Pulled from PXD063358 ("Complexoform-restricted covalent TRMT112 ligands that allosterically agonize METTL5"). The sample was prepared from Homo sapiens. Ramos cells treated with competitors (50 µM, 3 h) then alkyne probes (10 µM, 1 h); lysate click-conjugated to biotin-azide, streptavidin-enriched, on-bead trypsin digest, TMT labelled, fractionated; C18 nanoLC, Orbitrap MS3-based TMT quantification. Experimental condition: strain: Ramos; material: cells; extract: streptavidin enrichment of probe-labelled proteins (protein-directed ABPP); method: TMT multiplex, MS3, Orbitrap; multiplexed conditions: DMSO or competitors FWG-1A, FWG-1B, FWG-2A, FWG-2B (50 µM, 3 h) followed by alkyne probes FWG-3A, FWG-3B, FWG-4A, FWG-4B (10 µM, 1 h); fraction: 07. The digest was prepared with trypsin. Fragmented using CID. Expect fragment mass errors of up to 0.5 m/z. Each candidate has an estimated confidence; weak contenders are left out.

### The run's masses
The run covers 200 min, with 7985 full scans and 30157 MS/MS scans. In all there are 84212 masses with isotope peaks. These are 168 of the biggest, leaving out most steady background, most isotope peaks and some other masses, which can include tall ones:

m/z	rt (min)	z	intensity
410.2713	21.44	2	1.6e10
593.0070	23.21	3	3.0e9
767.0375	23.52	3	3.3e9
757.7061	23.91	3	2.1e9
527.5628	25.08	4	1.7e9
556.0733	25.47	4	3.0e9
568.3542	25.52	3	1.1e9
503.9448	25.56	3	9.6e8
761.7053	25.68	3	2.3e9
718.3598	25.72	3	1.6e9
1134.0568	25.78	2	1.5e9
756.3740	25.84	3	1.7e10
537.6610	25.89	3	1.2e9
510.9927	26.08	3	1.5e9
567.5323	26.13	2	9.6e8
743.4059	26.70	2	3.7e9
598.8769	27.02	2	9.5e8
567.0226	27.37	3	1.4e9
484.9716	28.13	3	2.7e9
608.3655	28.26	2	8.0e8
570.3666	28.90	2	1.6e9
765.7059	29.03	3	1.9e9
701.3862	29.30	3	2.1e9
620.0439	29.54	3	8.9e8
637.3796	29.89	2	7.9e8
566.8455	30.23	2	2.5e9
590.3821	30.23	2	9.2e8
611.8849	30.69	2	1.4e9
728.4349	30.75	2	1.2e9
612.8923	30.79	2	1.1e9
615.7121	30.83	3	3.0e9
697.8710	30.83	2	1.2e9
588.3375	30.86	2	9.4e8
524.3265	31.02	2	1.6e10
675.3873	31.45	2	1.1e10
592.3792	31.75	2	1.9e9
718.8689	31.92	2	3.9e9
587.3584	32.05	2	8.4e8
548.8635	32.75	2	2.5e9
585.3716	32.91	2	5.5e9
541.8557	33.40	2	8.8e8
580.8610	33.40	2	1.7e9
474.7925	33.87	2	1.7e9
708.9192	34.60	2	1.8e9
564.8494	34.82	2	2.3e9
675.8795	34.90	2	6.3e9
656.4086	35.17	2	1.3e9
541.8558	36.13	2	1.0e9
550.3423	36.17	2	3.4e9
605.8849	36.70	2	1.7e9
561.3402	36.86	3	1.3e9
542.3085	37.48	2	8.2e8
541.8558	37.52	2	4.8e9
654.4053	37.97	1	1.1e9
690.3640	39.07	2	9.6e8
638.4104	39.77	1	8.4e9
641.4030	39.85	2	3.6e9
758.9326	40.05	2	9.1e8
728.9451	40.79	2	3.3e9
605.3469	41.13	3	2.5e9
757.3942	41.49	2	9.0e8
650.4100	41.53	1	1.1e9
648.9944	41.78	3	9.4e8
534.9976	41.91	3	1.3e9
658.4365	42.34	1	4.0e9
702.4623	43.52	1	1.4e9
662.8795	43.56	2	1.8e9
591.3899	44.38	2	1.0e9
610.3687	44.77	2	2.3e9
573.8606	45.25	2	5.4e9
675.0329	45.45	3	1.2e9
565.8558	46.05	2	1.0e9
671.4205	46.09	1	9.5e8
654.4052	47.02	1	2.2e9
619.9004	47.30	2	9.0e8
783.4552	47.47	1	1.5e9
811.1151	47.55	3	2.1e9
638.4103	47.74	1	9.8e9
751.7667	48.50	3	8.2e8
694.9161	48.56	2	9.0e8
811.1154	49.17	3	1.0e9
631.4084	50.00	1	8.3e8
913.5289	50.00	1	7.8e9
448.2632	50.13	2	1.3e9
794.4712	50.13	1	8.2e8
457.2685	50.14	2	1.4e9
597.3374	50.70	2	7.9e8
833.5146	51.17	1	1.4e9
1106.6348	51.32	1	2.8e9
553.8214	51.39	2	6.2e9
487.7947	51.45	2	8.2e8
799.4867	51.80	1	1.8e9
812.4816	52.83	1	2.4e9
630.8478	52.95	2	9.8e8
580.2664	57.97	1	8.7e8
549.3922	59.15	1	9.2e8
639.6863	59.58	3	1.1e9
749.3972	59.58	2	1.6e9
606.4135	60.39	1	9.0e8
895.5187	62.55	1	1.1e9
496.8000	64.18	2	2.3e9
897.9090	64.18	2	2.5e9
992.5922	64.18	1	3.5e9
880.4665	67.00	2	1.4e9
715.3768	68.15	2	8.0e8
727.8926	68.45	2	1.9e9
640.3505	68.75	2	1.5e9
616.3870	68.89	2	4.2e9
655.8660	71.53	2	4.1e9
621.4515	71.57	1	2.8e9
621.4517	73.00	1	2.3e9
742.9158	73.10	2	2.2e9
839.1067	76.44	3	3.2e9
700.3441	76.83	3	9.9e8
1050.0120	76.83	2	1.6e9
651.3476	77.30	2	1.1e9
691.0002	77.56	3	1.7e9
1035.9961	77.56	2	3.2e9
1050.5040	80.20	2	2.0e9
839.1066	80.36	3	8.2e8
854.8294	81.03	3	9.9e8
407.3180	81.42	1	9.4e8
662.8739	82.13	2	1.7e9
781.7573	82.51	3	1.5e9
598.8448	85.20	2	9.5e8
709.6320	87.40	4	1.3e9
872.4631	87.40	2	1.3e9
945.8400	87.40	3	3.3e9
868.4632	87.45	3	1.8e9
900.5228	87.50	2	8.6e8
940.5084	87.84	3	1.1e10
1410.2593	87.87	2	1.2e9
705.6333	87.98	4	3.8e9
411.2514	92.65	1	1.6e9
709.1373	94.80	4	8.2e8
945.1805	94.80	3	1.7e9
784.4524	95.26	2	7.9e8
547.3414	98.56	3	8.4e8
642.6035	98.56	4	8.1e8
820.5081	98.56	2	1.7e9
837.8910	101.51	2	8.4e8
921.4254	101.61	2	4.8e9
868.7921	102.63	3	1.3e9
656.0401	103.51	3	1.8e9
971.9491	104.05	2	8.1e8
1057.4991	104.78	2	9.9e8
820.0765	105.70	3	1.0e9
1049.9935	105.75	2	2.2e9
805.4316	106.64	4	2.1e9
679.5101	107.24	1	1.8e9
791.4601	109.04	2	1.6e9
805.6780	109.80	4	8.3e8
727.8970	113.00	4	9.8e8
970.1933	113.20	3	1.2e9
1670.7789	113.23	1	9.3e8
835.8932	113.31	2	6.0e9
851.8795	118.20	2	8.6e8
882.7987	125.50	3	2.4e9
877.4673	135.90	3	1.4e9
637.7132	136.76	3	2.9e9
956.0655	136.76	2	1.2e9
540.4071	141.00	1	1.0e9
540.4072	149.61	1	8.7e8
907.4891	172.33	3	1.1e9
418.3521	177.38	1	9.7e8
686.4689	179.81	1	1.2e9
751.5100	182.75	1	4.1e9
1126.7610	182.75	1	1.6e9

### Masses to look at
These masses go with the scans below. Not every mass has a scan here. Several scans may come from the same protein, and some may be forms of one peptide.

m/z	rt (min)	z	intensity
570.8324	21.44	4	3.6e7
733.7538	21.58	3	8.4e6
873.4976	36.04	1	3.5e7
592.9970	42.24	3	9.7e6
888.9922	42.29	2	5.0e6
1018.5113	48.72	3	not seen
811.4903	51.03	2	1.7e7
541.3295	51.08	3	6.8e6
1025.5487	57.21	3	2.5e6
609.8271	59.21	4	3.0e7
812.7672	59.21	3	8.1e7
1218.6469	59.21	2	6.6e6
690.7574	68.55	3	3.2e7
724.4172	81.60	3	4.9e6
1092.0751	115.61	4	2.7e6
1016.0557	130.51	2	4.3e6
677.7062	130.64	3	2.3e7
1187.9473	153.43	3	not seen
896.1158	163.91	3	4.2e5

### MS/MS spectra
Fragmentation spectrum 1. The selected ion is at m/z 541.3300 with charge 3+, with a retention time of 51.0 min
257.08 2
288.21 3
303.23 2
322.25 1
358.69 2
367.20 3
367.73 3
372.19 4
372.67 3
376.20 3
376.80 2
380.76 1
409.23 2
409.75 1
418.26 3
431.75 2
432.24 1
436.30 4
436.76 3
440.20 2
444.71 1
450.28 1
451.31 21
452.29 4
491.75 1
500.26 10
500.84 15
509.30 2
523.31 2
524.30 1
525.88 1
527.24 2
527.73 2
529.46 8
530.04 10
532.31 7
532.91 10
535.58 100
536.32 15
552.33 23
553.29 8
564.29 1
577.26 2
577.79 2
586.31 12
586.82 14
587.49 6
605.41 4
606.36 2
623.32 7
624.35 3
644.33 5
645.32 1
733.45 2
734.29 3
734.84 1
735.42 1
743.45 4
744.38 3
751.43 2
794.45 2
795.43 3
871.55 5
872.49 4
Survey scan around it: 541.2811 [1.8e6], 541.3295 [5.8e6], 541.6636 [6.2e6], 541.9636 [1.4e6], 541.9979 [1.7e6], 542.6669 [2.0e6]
Ion assignments: y1 (451.31); y2 (552.33); y3 (623.32); y4 (751.43); y4^2 (376.20); b1 (418.26); b3 (644.33); b4 (743.45); b4^2 (372.19); b5 (871.55); b5^2 (436.30); b6^2 (500.26); b8^2 (586.82); y3-H2O (605.41); y1 iso1 (452.29); y2 iso1 (553.29); y3-H2O iso1 (606.36); y3 iso1 (624.35); b3 iso1 (645.32)
ID: (tmtpro)-LPEVQQATK(tmtpro)
Posterior probability: 99%
Could also be: none
Source protein: Treacle protein (TCOF1, Q13428)

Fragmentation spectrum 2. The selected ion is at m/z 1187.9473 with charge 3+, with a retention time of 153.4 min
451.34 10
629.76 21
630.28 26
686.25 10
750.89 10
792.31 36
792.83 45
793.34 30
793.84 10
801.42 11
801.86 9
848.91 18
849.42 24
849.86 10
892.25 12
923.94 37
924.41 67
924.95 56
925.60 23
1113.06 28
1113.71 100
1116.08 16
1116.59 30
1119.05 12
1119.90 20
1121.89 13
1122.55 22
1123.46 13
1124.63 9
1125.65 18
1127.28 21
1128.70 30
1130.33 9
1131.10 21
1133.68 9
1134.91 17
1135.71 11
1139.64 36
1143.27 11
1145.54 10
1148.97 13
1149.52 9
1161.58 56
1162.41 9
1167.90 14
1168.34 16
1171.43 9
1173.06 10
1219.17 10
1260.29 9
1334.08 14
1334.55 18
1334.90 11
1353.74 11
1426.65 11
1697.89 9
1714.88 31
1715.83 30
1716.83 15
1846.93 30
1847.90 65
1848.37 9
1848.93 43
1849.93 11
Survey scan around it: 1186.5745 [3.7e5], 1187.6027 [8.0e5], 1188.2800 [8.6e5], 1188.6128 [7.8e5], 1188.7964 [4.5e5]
Ion assignments: y3 (451.34); y16 (1846.93); y16^2 (924.41); b7 (1145.54); b8^2 (629.76); b9^2 (686.25); b10^2 (750.89); b11^2 (801.42); b12 (1714.88); y20-H2O^2 (1143.27); b9-H2O (1353.74); b12-NH3 (1697.89); b18-H2O^2 (1131.10); b12 iso1 (1715.83)
ID: (tmtpro)-HLDC(cam)NSNLLETIPPELAGM(ox)ESLELLYLR via the M+1 peak
Posterior probability: 85%
Could also be: none
Source protein: Leucine-rich repeat-containing protein 40 (LRRC40, Q9H9A6)

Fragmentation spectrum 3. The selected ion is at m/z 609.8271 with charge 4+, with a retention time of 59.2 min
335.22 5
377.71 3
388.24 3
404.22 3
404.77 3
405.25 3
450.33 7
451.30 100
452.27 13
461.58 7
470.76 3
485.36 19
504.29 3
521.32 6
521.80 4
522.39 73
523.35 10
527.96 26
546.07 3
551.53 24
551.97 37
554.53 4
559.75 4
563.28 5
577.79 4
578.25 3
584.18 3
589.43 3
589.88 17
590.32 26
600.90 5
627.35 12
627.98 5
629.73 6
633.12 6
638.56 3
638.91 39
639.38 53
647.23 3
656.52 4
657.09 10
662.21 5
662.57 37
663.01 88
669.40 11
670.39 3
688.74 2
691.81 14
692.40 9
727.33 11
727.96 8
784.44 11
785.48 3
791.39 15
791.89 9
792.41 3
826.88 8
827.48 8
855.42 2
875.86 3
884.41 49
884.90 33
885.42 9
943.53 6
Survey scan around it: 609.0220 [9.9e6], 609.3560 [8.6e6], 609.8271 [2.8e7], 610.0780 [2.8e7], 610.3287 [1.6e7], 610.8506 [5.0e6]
Ion assignments: y1 (451.30); y2 (522.39); y3 (669.40); y4 (784.44); y5 (855.42); y9^2 (656.52); b8^2 (563.28); b11^2 (727.33); b12^2 (791.39); b13^2 (826.88); b14^2 (884.41); a2 (485.36); b7^2 or y7^2 (527.96); b9^2 or a4 (627.35); y10^2 or b10^2 (691.81); y1 iso1 (452.27); y2 iso1 (523.35); y3 iso1 (670.39); y4 iso1 (785.48)
ID: (tmtpro)-AHAAVWNAQEAQADFAK(tmtpro)
Posterior probability: 99%
Could also be: none
Source protein: AH receptor-interacting protein (AIP, O00170)

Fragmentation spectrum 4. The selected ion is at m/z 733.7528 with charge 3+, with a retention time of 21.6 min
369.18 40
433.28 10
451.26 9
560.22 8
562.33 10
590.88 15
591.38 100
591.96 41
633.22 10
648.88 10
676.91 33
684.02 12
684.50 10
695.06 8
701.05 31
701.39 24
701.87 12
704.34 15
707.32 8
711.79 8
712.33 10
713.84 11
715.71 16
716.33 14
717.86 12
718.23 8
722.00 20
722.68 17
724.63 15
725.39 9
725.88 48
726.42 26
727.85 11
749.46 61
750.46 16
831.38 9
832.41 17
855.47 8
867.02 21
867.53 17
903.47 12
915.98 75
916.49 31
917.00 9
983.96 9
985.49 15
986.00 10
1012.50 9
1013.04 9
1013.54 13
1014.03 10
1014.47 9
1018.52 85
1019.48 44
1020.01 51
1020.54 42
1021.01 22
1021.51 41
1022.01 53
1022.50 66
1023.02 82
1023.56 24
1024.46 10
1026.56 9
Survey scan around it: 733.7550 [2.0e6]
Ion assignments: y1 (451.26); y4 (749.46); y5^2 (591.38); y6^2 (648.88); y7^2 (684.50); y11^2 (855.47); b3 (562.33); b4 (633.22); b5 (704.34); b6 (832.41); b7 (903.47); b8 (1018.52); b9^2 (725.88); b11^2 (831.38); y1-H2O or y6^3 (433.28); precursor-H2O^3 (727.85); y4 iso1 (750.46); b8 iso1 (1019.48)
ID: (tmtpro)-GEAAAQADK(tmtpro)PNSK(tmtpro)
Posterior probability: 99%
Could also be: none
Source protein: Inhibitor of growth protein 1 (ING1, Q9UK53)

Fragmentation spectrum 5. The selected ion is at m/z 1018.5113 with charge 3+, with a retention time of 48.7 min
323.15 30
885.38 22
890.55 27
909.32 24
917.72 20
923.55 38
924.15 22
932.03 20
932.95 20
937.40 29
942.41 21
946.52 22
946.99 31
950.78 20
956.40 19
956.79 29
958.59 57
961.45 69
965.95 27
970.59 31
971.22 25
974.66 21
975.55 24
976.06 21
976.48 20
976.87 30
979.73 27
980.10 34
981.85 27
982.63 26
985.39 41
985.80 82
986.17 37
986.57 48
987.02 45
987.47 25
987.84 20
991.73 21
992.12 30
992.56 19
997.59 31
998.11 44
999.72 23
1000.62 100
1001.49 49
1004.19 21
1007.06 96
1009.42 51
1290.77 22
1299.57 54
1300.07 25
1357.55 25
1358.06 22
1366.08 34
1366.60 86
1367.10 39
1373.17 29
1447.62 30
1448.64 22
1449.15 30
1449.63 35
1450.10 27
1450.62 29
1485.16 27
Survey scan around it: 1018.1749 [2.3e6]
Ion assignments: no ion series assigned
ID: unassigned

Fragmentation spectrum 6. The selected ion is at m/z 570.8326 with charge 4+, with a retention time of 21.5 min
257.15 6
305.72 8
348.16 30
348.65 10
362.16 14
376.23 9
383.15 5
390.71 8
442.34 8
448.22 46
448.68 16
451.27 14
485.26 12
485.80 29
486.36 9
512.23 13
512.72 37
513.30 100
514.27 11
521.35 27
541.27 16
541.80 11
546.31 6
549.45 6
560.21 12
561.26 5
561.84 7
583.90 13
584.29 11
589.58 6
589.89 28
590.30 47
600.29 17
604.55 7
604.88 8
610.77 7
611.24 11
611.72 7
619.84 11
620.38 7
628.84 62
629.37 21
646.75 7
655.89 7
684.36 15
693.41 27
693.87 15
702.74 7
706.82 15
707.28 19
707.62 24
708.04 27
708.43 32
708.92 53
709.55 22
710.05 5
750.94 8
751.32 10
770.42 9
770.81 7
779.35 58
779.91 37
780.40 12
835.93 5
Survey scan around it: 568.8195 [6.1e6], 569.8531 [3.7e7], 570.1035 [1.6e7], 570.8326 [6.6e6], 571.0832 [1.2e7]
Ion assignments: y1 (451.27); y7^2 (628.84); y8^2 (693.41); y9^2 (751.32); y10^2 (779.35); y11^2 (835.93); y12^3 (590.30); b1 (376.23); b2 (513.30); b2^2 (257.15); b3^2 (305.72); b5^2 (390.71); b6^2 (448.22); b7^2 (512.72); b8^2 (541.27); b11^2 (655.89); a1 (348.16); a2 (485.26); b2 iso1 (514.27)
ID: (tmtpro)-AHPLGDEGGTASK(tmtpro)K(tmtpro)
Posterior probability: 99%
Could also be: none
Source protein: UPF0488 protein C8orf33 (C8orf33, Q9H7E9)

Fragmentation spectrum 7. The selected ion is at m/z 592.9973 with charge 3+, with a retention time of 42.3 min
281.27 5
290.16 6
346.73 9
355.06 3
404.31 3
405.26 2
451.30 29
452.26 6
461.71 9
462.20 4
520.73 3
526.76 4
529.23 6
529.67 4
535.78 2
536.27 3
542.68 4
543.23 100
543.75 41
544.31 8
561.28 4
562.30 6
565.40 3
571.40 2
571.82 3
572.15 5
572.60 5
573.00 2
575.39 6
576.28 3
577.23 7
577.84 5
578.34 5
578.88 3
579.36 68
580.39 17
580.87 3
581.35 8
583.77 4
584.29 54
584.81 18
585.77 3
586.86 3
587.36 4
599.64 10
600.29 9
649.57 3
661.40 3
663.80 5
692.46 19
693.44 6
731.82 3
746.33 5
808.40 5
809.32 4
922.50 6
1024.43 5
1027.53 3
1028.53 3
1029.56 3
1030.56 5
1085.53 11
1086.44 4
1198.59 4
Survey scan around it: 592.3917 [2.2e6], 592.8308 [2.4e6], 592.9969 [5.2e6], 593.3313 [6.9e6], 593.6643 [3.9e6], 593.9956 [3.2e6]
Ion assignments: y1 (451.30); y2 (579.36); y3 (692.46); y3^2 (346.73); b1 (404.31); b3 (661.40); b4 (808.40); b5 (922.50); b5^2 (461.71); b6 (1085.53); b6^2 (543.23); b7 (1198.59); b7^2 (599.64); b8^2 (663.80); y1 iso1 (452.26); y2 iso1 (580.39); y3 iso1 (693.44); b6 iso1 (1086.44)
ID: (tmtpro)-VQEM(ox)NYIQK(tmtpro)
Posterior probability: 99%
Could also be: none
Source protein: Long-chain-fatty-acid--CoA ligase 4 (ACSL4, O60488)

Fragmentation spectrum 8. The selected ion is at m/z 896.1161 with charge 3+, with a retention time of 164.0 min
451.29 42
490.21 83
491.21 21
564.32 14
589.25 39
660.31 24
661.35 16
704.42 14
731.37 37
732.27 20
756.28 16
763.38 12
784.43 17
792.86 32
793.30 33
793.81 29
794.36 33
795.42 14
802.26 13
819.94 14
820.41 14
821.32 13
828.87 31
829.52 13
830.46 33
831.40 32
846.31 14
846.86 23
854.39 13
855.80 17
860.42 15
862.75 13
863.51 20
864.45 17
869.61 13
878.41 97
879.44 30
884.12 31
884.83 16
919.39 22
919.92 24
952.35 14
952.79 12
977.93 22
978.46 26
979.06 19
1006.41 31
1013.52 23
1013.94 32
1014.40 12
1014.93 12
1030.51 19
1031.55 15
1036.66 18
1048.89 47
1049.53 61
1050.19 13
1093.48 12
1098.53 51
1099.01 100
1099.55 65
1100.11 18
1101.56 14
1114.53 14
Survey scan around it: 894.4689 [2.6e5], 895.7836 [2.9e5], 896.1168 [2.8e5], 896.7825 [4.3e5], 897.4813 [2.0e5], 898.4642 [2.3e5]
Ion assignments: y4 (490.21); y5 (589.25); y6 (660.31); y7 (731.37); y8 (830.46); y10 (1030.51); y11 (1101.56); b7 (1006.41); b8 (1093.48); b12^2 (793.30); b13^2 (828.87); b16^2 (977.93); b17^2 (1013.94); b18^2 (1048.89); b19^2 (1099.01); y4 iso1 (491.21); y7 iso1 (732.27); y10 iso1 (1031.55)
ID: (tmtpro)-SAAEMVLSDDNFASIVAAVEEGR via the M+1 peak
Posterior probability: 90%
Could also be: none
Source protein: Sarcoplasmic/endoplasmic reticulum calcium ATPase 3 (ATP2A3, Q93084)

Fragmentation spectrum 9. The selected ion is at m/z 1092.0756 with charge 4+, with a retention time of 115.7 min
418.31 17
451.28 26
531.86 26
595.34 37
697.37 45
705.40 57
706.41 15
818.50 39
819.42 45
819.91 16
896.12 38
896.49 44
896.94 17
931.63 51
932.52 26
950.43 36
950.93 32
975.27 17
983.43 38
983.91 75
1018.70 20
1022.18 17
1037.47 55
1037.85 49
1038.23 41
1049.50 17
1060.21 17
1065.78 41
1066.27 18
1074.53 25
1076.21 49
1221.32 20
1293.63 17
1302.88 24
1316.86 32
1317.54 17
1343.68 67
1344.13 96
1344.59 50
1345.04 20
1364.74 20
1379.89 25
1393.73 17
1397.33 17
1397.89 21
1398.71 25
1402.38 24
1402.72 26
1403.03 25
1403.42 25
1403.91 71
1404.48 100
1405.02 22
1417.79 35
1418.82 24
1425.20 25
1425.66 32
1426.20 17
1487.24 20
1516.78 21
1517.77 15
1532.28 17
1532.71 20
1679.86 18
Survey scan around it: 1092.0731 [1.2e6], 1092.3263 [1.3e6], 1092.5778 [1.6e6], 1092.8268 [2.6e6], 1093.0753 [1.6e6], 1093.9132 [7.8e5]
Ion assignments: y1 (451.28); y6^2 (531.86); y9 (1393.73); y9^2 (697.37); y11^2 (819.42); y17^2 (1344.13); y17^3 (896.49); y18^2 (1425.66); y19^3 (983.91); y20^2 (1532.71); y20^3 (1022.18); y26^3 (1221.32); y29^3 (1316.86); b1 (418.31); b4 (705.40); b5 (818.50); b6 (931.63); b7 (1018.70); b10 (1302.88); b11 (1417.79); b12 (1516.78); b13 (1679.86); b19^2 (1364.74); b21^2 (1487.24); y13^2 or y18^3 (950.43); b4 iso1 (706.41); b6 iso1 (932.52); b11 iso1 (1418.82); b12 iso1 (1517.77)
ID: (tmtpro)-ITADLLSNGIDVYPQK(tmtpro)EFDEDSEDRLVNEK(tmtpro)
Posterior probability: 90%
Could also be: none
Source protein: Septin-9 (SEPTIN9, Q9UHD8)

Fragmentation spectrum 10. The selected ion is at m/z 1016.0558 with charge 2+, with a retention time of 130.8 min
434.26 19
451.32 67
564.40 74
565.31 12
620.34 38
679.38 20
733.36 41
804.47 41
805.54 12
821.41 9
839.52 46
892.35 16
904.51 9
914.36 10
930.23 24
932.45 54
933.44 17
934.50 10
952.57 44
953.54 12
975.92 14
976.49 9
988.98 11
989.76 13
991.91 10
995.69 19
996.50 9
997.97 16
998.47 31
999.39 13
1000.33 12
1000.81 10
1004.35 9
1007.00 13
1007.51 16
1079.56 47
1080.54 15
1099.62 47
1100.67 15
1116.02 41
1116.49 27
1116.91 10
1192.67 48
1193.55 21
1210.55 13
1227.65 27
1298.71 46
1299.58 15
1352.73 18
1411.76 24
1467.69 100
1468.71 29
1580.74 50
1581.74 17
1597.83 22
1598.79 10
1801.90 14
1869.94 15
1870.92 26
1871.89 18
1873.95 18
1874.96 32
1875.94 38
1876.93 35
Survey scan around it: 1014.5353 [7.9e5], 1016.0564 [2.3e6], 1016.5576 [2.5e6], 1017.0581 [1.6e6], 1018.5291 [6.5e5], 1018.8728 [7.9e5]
Ion assignments: y1 (451.32); y2 (564.40); y3 (679.38); y4 (839.52); y5 (952.57); y6 (1099.62); y7 (1227.65); y8 (1298.71); y9 (1411.76); y11 (1597.83); b1 (434.26); b3 (620.34); b4 (733.36); b5 (804.47); b6 (932.45); b7 (1079.56); b8 (1192.67); b9 (1352.73); b10 (1467.69); b11 (1580.74); y4-H2O (821.41); y7-NH3 (1210.55); a6 (904.51); precursor-H2O^2 (1007.00); y2 iso1 (565.31); b5 iso1 (805.54); b6 iso1 (933.44); y5 iso1 (953.54); b7 iso1 (1080.54); y6 iso1 (1100.67); b8 iso1 (1193.55); y8 iso1 (1299.58); b10 iso1 (1468.71); b11 iso1 (1581.74); y11 iso1 (1598.79)
ID: (tmtpro)-EGEIAQFLC(cam)DIK(tmtpro)
Posterior probability: 99%
Could also be: none
Source protein: AH receptor-interacting protein (AIP, O00170)

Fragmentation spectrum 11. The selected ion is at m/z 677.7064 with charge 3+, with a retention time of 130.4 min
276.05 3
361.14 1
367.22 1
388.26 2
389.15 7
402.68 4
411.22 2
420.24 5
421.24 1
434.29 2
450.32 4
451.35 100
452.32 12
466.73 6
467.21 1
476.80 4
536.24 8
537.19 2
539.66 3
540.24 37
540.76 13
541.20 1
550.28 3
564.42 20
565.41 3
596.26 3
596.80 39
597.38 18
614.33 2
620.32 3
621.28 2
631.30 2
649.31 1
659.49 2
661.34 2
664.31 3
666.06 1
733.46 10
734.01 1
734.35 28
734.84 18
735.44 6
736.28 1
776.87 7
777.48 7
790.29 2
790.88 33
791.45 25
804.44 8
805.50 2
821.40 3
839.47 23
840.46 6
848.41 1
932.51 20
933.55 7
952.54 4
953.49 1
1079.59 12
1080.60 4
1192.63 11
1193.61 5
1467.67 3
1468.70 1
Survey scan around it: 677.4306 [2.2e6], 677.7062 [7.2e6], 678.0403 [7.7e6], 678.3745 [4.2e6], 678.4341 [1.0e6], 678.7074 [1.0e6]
The same neutral mass as scan 10, in a different charge state and at about the same time. The peaks in common include that scan's b6, b7, b8, b10, y1, y2, y4 and y5.
Ion assignments: y1 (451.35); y2 (564.42); y4 (839.47); y4^2 (420.24); y5 (952.54); y5^2 (476.80); y6^2 (550.28); y7^2 (614.33); b1 (434.29); b3 (620.32); b4 (733.46); b5 (804.44); b6 (932.51); b6^2 (466.73); b7 (1079.59); b7^2 (540.24); b8 (1192.63); b8^2 (596.80); b10 (1467.67); b10^2 (734.35); b11^2 (790.88); y3-H2O (661.34); y4-H2O (821.40); y1 iso1 (452.32); y2 iso1 (565.41); b5 iso1 (805.50); y4 iso1 (840.46); b6 iso1 (933.55); y5 iso1 (953.49); b7 iso1 (1080.60); b8 iso1 (1193.61); b10 iso1 (1468.70)
ID: (tmtpro)-EGEIAQFLC(cam)DIK(tmtpro)
Posterior probability: 99%
Could also be: none
Source protein: AH receptor-interacting protein (AIP, O00170)

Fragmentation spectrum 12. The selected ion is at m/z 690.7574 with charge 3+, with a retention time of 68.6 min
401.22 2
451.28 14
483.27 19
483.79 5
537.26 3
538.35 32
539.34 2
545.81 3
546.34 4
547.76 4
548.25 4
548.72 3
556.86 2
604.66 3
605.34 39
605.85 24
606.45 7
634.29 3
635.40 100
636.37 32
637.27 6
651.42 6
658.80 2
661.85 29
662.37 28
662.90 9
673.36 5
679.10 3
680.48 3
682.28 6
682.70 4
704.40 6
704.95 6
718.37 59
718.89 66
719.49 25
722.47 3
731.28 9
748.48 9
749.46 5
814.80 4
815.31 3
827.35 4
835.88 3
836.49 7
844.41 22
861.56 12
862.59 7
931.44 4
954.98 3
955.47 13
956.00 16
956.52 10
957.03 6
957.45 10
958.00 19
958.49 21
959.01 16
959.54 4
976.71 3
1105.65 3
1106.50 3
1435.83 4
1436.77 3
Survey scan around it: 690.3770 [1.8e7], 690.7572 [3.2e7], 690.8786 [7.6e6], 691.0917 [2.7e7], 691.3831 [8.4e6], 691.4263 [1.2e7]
Ion assignments: y1 (451.28); y2 (538.35); y3 (635.40); y4 (748.48); y5 (861.56); y6 (976.71); y7 (1105.65); b3^2 (483.27); b5^2 (605.34); b6^2 (661.85); b7 (1435.83); b7^2 (718.89); y2 iso1 (539.34); y3 iso1 (636.37); y4 iso1 (749.46); y5 iso1 (862.59); b7 iso1 (1436.77)
ID: (tmtpro)-LK(tmtpro)DEDLLPSK(tmtpro)
Posterior probability: 99%
Could also be: none
Source protein: Leucine carboxyl methyltransferase 1 (LCMT1, Q9UIC8)

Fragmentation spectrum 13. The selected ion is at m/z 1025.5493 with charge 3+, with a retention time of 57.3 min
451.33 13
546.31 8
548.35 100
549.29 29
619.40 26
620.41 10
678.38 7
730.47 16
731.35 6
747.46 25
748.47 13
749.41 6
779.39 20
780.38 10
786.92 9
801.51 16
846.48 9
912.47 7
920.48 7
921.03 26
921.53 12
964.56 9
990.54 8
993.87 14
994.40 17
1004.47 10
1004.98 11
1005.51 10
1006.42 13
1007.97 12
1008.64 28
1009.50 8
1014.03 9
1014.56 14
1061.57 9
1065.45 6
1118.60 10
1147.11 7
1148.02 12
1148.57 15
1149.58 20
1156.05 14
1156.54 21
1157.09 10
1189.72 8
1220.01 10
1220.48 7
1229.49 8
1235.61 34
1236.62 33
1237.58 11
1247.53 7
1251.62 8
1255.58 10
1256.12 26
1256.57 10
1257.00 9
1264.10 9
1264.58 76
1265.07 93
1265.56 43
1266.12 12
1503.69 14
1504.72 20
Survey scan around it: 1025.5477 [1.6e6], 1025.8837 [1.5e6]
Ion assignments: y1 (451.33); y2 (548.35); y3 (619.40); y4 (747.46); y5 (846.48); y7 (1004.47); y8 (1118.60); y9 (1189.72); y13^2 (786.92); y16^2 (920.48); y18^2 (1007.97); b4 (678.38); b5 (779.39); b7 (990.54); b8 (1061.57); b10 (1235.61); b13 (1503.69); b24^2 (1264.58); y4-NH3 (730.47); b9 or y21^2 (1148.57); y2 iso1 (549.29); y3 iso1 (620.41); y4-NH3 iso1 (731.35); y4 iso1 (748.47); b5 iso1 (780.38); b10 iso1 (1236.62)
ID: (tmtpro)-GTSQTPNASSPGNPTALANGTVQAPK(tmtpro)
Posterior probability: 99%
Could also be: none
Source protein: Lysophospholipid acyltransferase LPCAT4 (LPCAT4, Q643R3)

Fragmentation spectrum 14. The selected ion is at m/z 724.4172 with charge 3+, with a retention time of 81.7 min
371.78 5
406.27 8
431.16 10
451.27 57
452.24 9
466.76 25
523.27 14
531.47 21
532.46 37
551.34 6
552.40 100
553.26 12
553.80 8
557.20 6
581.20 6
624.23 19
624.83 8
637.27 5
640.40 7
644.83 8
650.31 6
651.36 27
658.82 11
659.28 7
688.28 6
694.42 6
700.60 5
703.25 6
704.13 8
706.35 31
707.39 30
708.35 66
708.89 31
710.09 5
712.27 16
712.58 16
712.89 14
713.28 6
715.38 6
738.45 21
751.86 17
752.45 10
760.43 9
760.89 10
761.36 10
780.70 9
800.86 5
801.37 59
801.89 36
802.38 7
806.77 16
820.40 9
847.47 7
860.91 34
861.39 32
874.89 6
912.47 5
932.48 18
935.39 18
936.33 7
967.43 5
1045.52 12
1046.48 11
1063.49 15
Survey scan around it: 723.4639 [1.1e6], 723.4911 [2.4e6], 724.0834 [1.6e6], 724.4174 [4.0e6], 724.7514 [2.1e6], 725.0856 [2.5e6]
Ion assignments: y1 (451.27); y2 (552.40); y3 (651.36); y4 (738.45); b5 (847.47); b7^2 (531.47); b9^2 (624.23); b12^2 (761.36); b14^2 (860.91); y5-NH3 (820.40); b10-H2O^2 (658.82); b11-H2O^2 (708.35); b12-H2O^2 (751.86); b13-H2O^2 (801.37); y1 iso1 (452.24); y2 iso1 (553.26)
ID: (tmtpro)-VDQSILTGESVSVTK(tmtpro)
Posterior probability: 90%
Could also be: none
Source protein: Sarcoplasmic/endoplasmic reticulum calcium ATPase 3 (ATP2A3, Q93084)

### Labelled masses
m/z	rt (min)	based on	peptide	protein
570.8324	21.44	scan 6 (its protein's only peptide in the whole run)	(tmtpro)-AHPLGDEGGTASK(tmtpro)K(tmtpro)	C8orf33 (rests on one peptide)
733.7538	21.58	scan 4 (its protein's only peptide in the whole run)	(tmtpro)-GEAAAQADK(tmtpro)PNSK(tmtpro)	ING1 (rests on one peptide)
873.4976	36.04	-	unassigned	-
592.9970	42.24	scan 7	(tmtpro)-VQEM(ox)NYIQK(tmtpro)	ACSL4
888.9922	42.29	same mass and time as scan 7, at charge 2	(tmtpro)-VQEM(ox)NYIQK(tmtpro)	ACSL4
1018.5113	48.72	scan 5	unassigned	-
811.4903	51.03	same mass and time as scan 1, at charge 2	(tmtpro)-LPEVQQATK(tmtpro)	TCOF1
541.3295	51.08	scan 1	(tmtpro)-LPEVQQATK(tmtpro)	TCOF1
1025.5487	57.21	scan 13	(tmtpro)-GTSQTPNASSPGNPTALANGTVQAPK(tmtpro)	LPCAT4
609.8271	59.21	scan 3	(tmtpro)-AHAAVWNAQEAQADFAK(tmtpro)	AIP
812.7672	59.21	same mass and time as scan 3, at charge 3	(tmtpro)-AHAAVWNAQEAQADFAK(tmtpro)	AIP
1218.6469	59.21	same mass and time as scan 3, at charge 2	(tmtpro)-AHAAVWNAQEAQADFAK(tmtpro)	AIP
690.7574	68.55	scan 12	(tmtpro)-LK(tmtpro)DEDLLPSK(tmtpro)	LCMT1
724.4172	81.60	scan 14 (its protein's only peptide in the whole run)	(tmtpro)-VDQSILTGESVSVTK(tmtpro)	ATP2A3 (rests on one peptide)
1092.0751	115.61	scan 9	(tmtpro)-ITADLLSNGIDVYPQK(tmtpro)EFDEDSEDRLVNEK(tmtpro)	SEPTIN9
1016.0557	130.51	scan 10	(tmtpro)-EGEIAQFLC(cam)DIK(tmtpro)	AIP
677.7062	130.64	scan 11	(tmtpro)-EGEIAQFLC(cam)DIK(tmtpro)	AIP
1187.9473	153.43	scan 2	(tmtpro)-HLDC(cam)NSNLLETIPPELAGM(ox)ESLELLYLR via the M+1 peak	LRRC40
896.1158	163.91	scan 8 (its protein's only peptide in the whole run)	(tmtpro)-SAAEMVLSDDNFASIVAAVEEGR via the M+1 peak	ATP2A3 (rests on one peptide)

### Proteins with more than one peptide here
- Scans 3, 10 and 11: 2 peptides of AH receptor-interacting protein (AIP, O00170). These scans cover residues 82-93 and 274-290 of its 330 residues.
- Scans 8 and 14: 2 peptides of Sarcoplasmic/endoplasmic reticulum calcium ATPase 3 (ATP2A3, Q93084). These scans cover residues 175-189 and 729-751 of its 999 residues.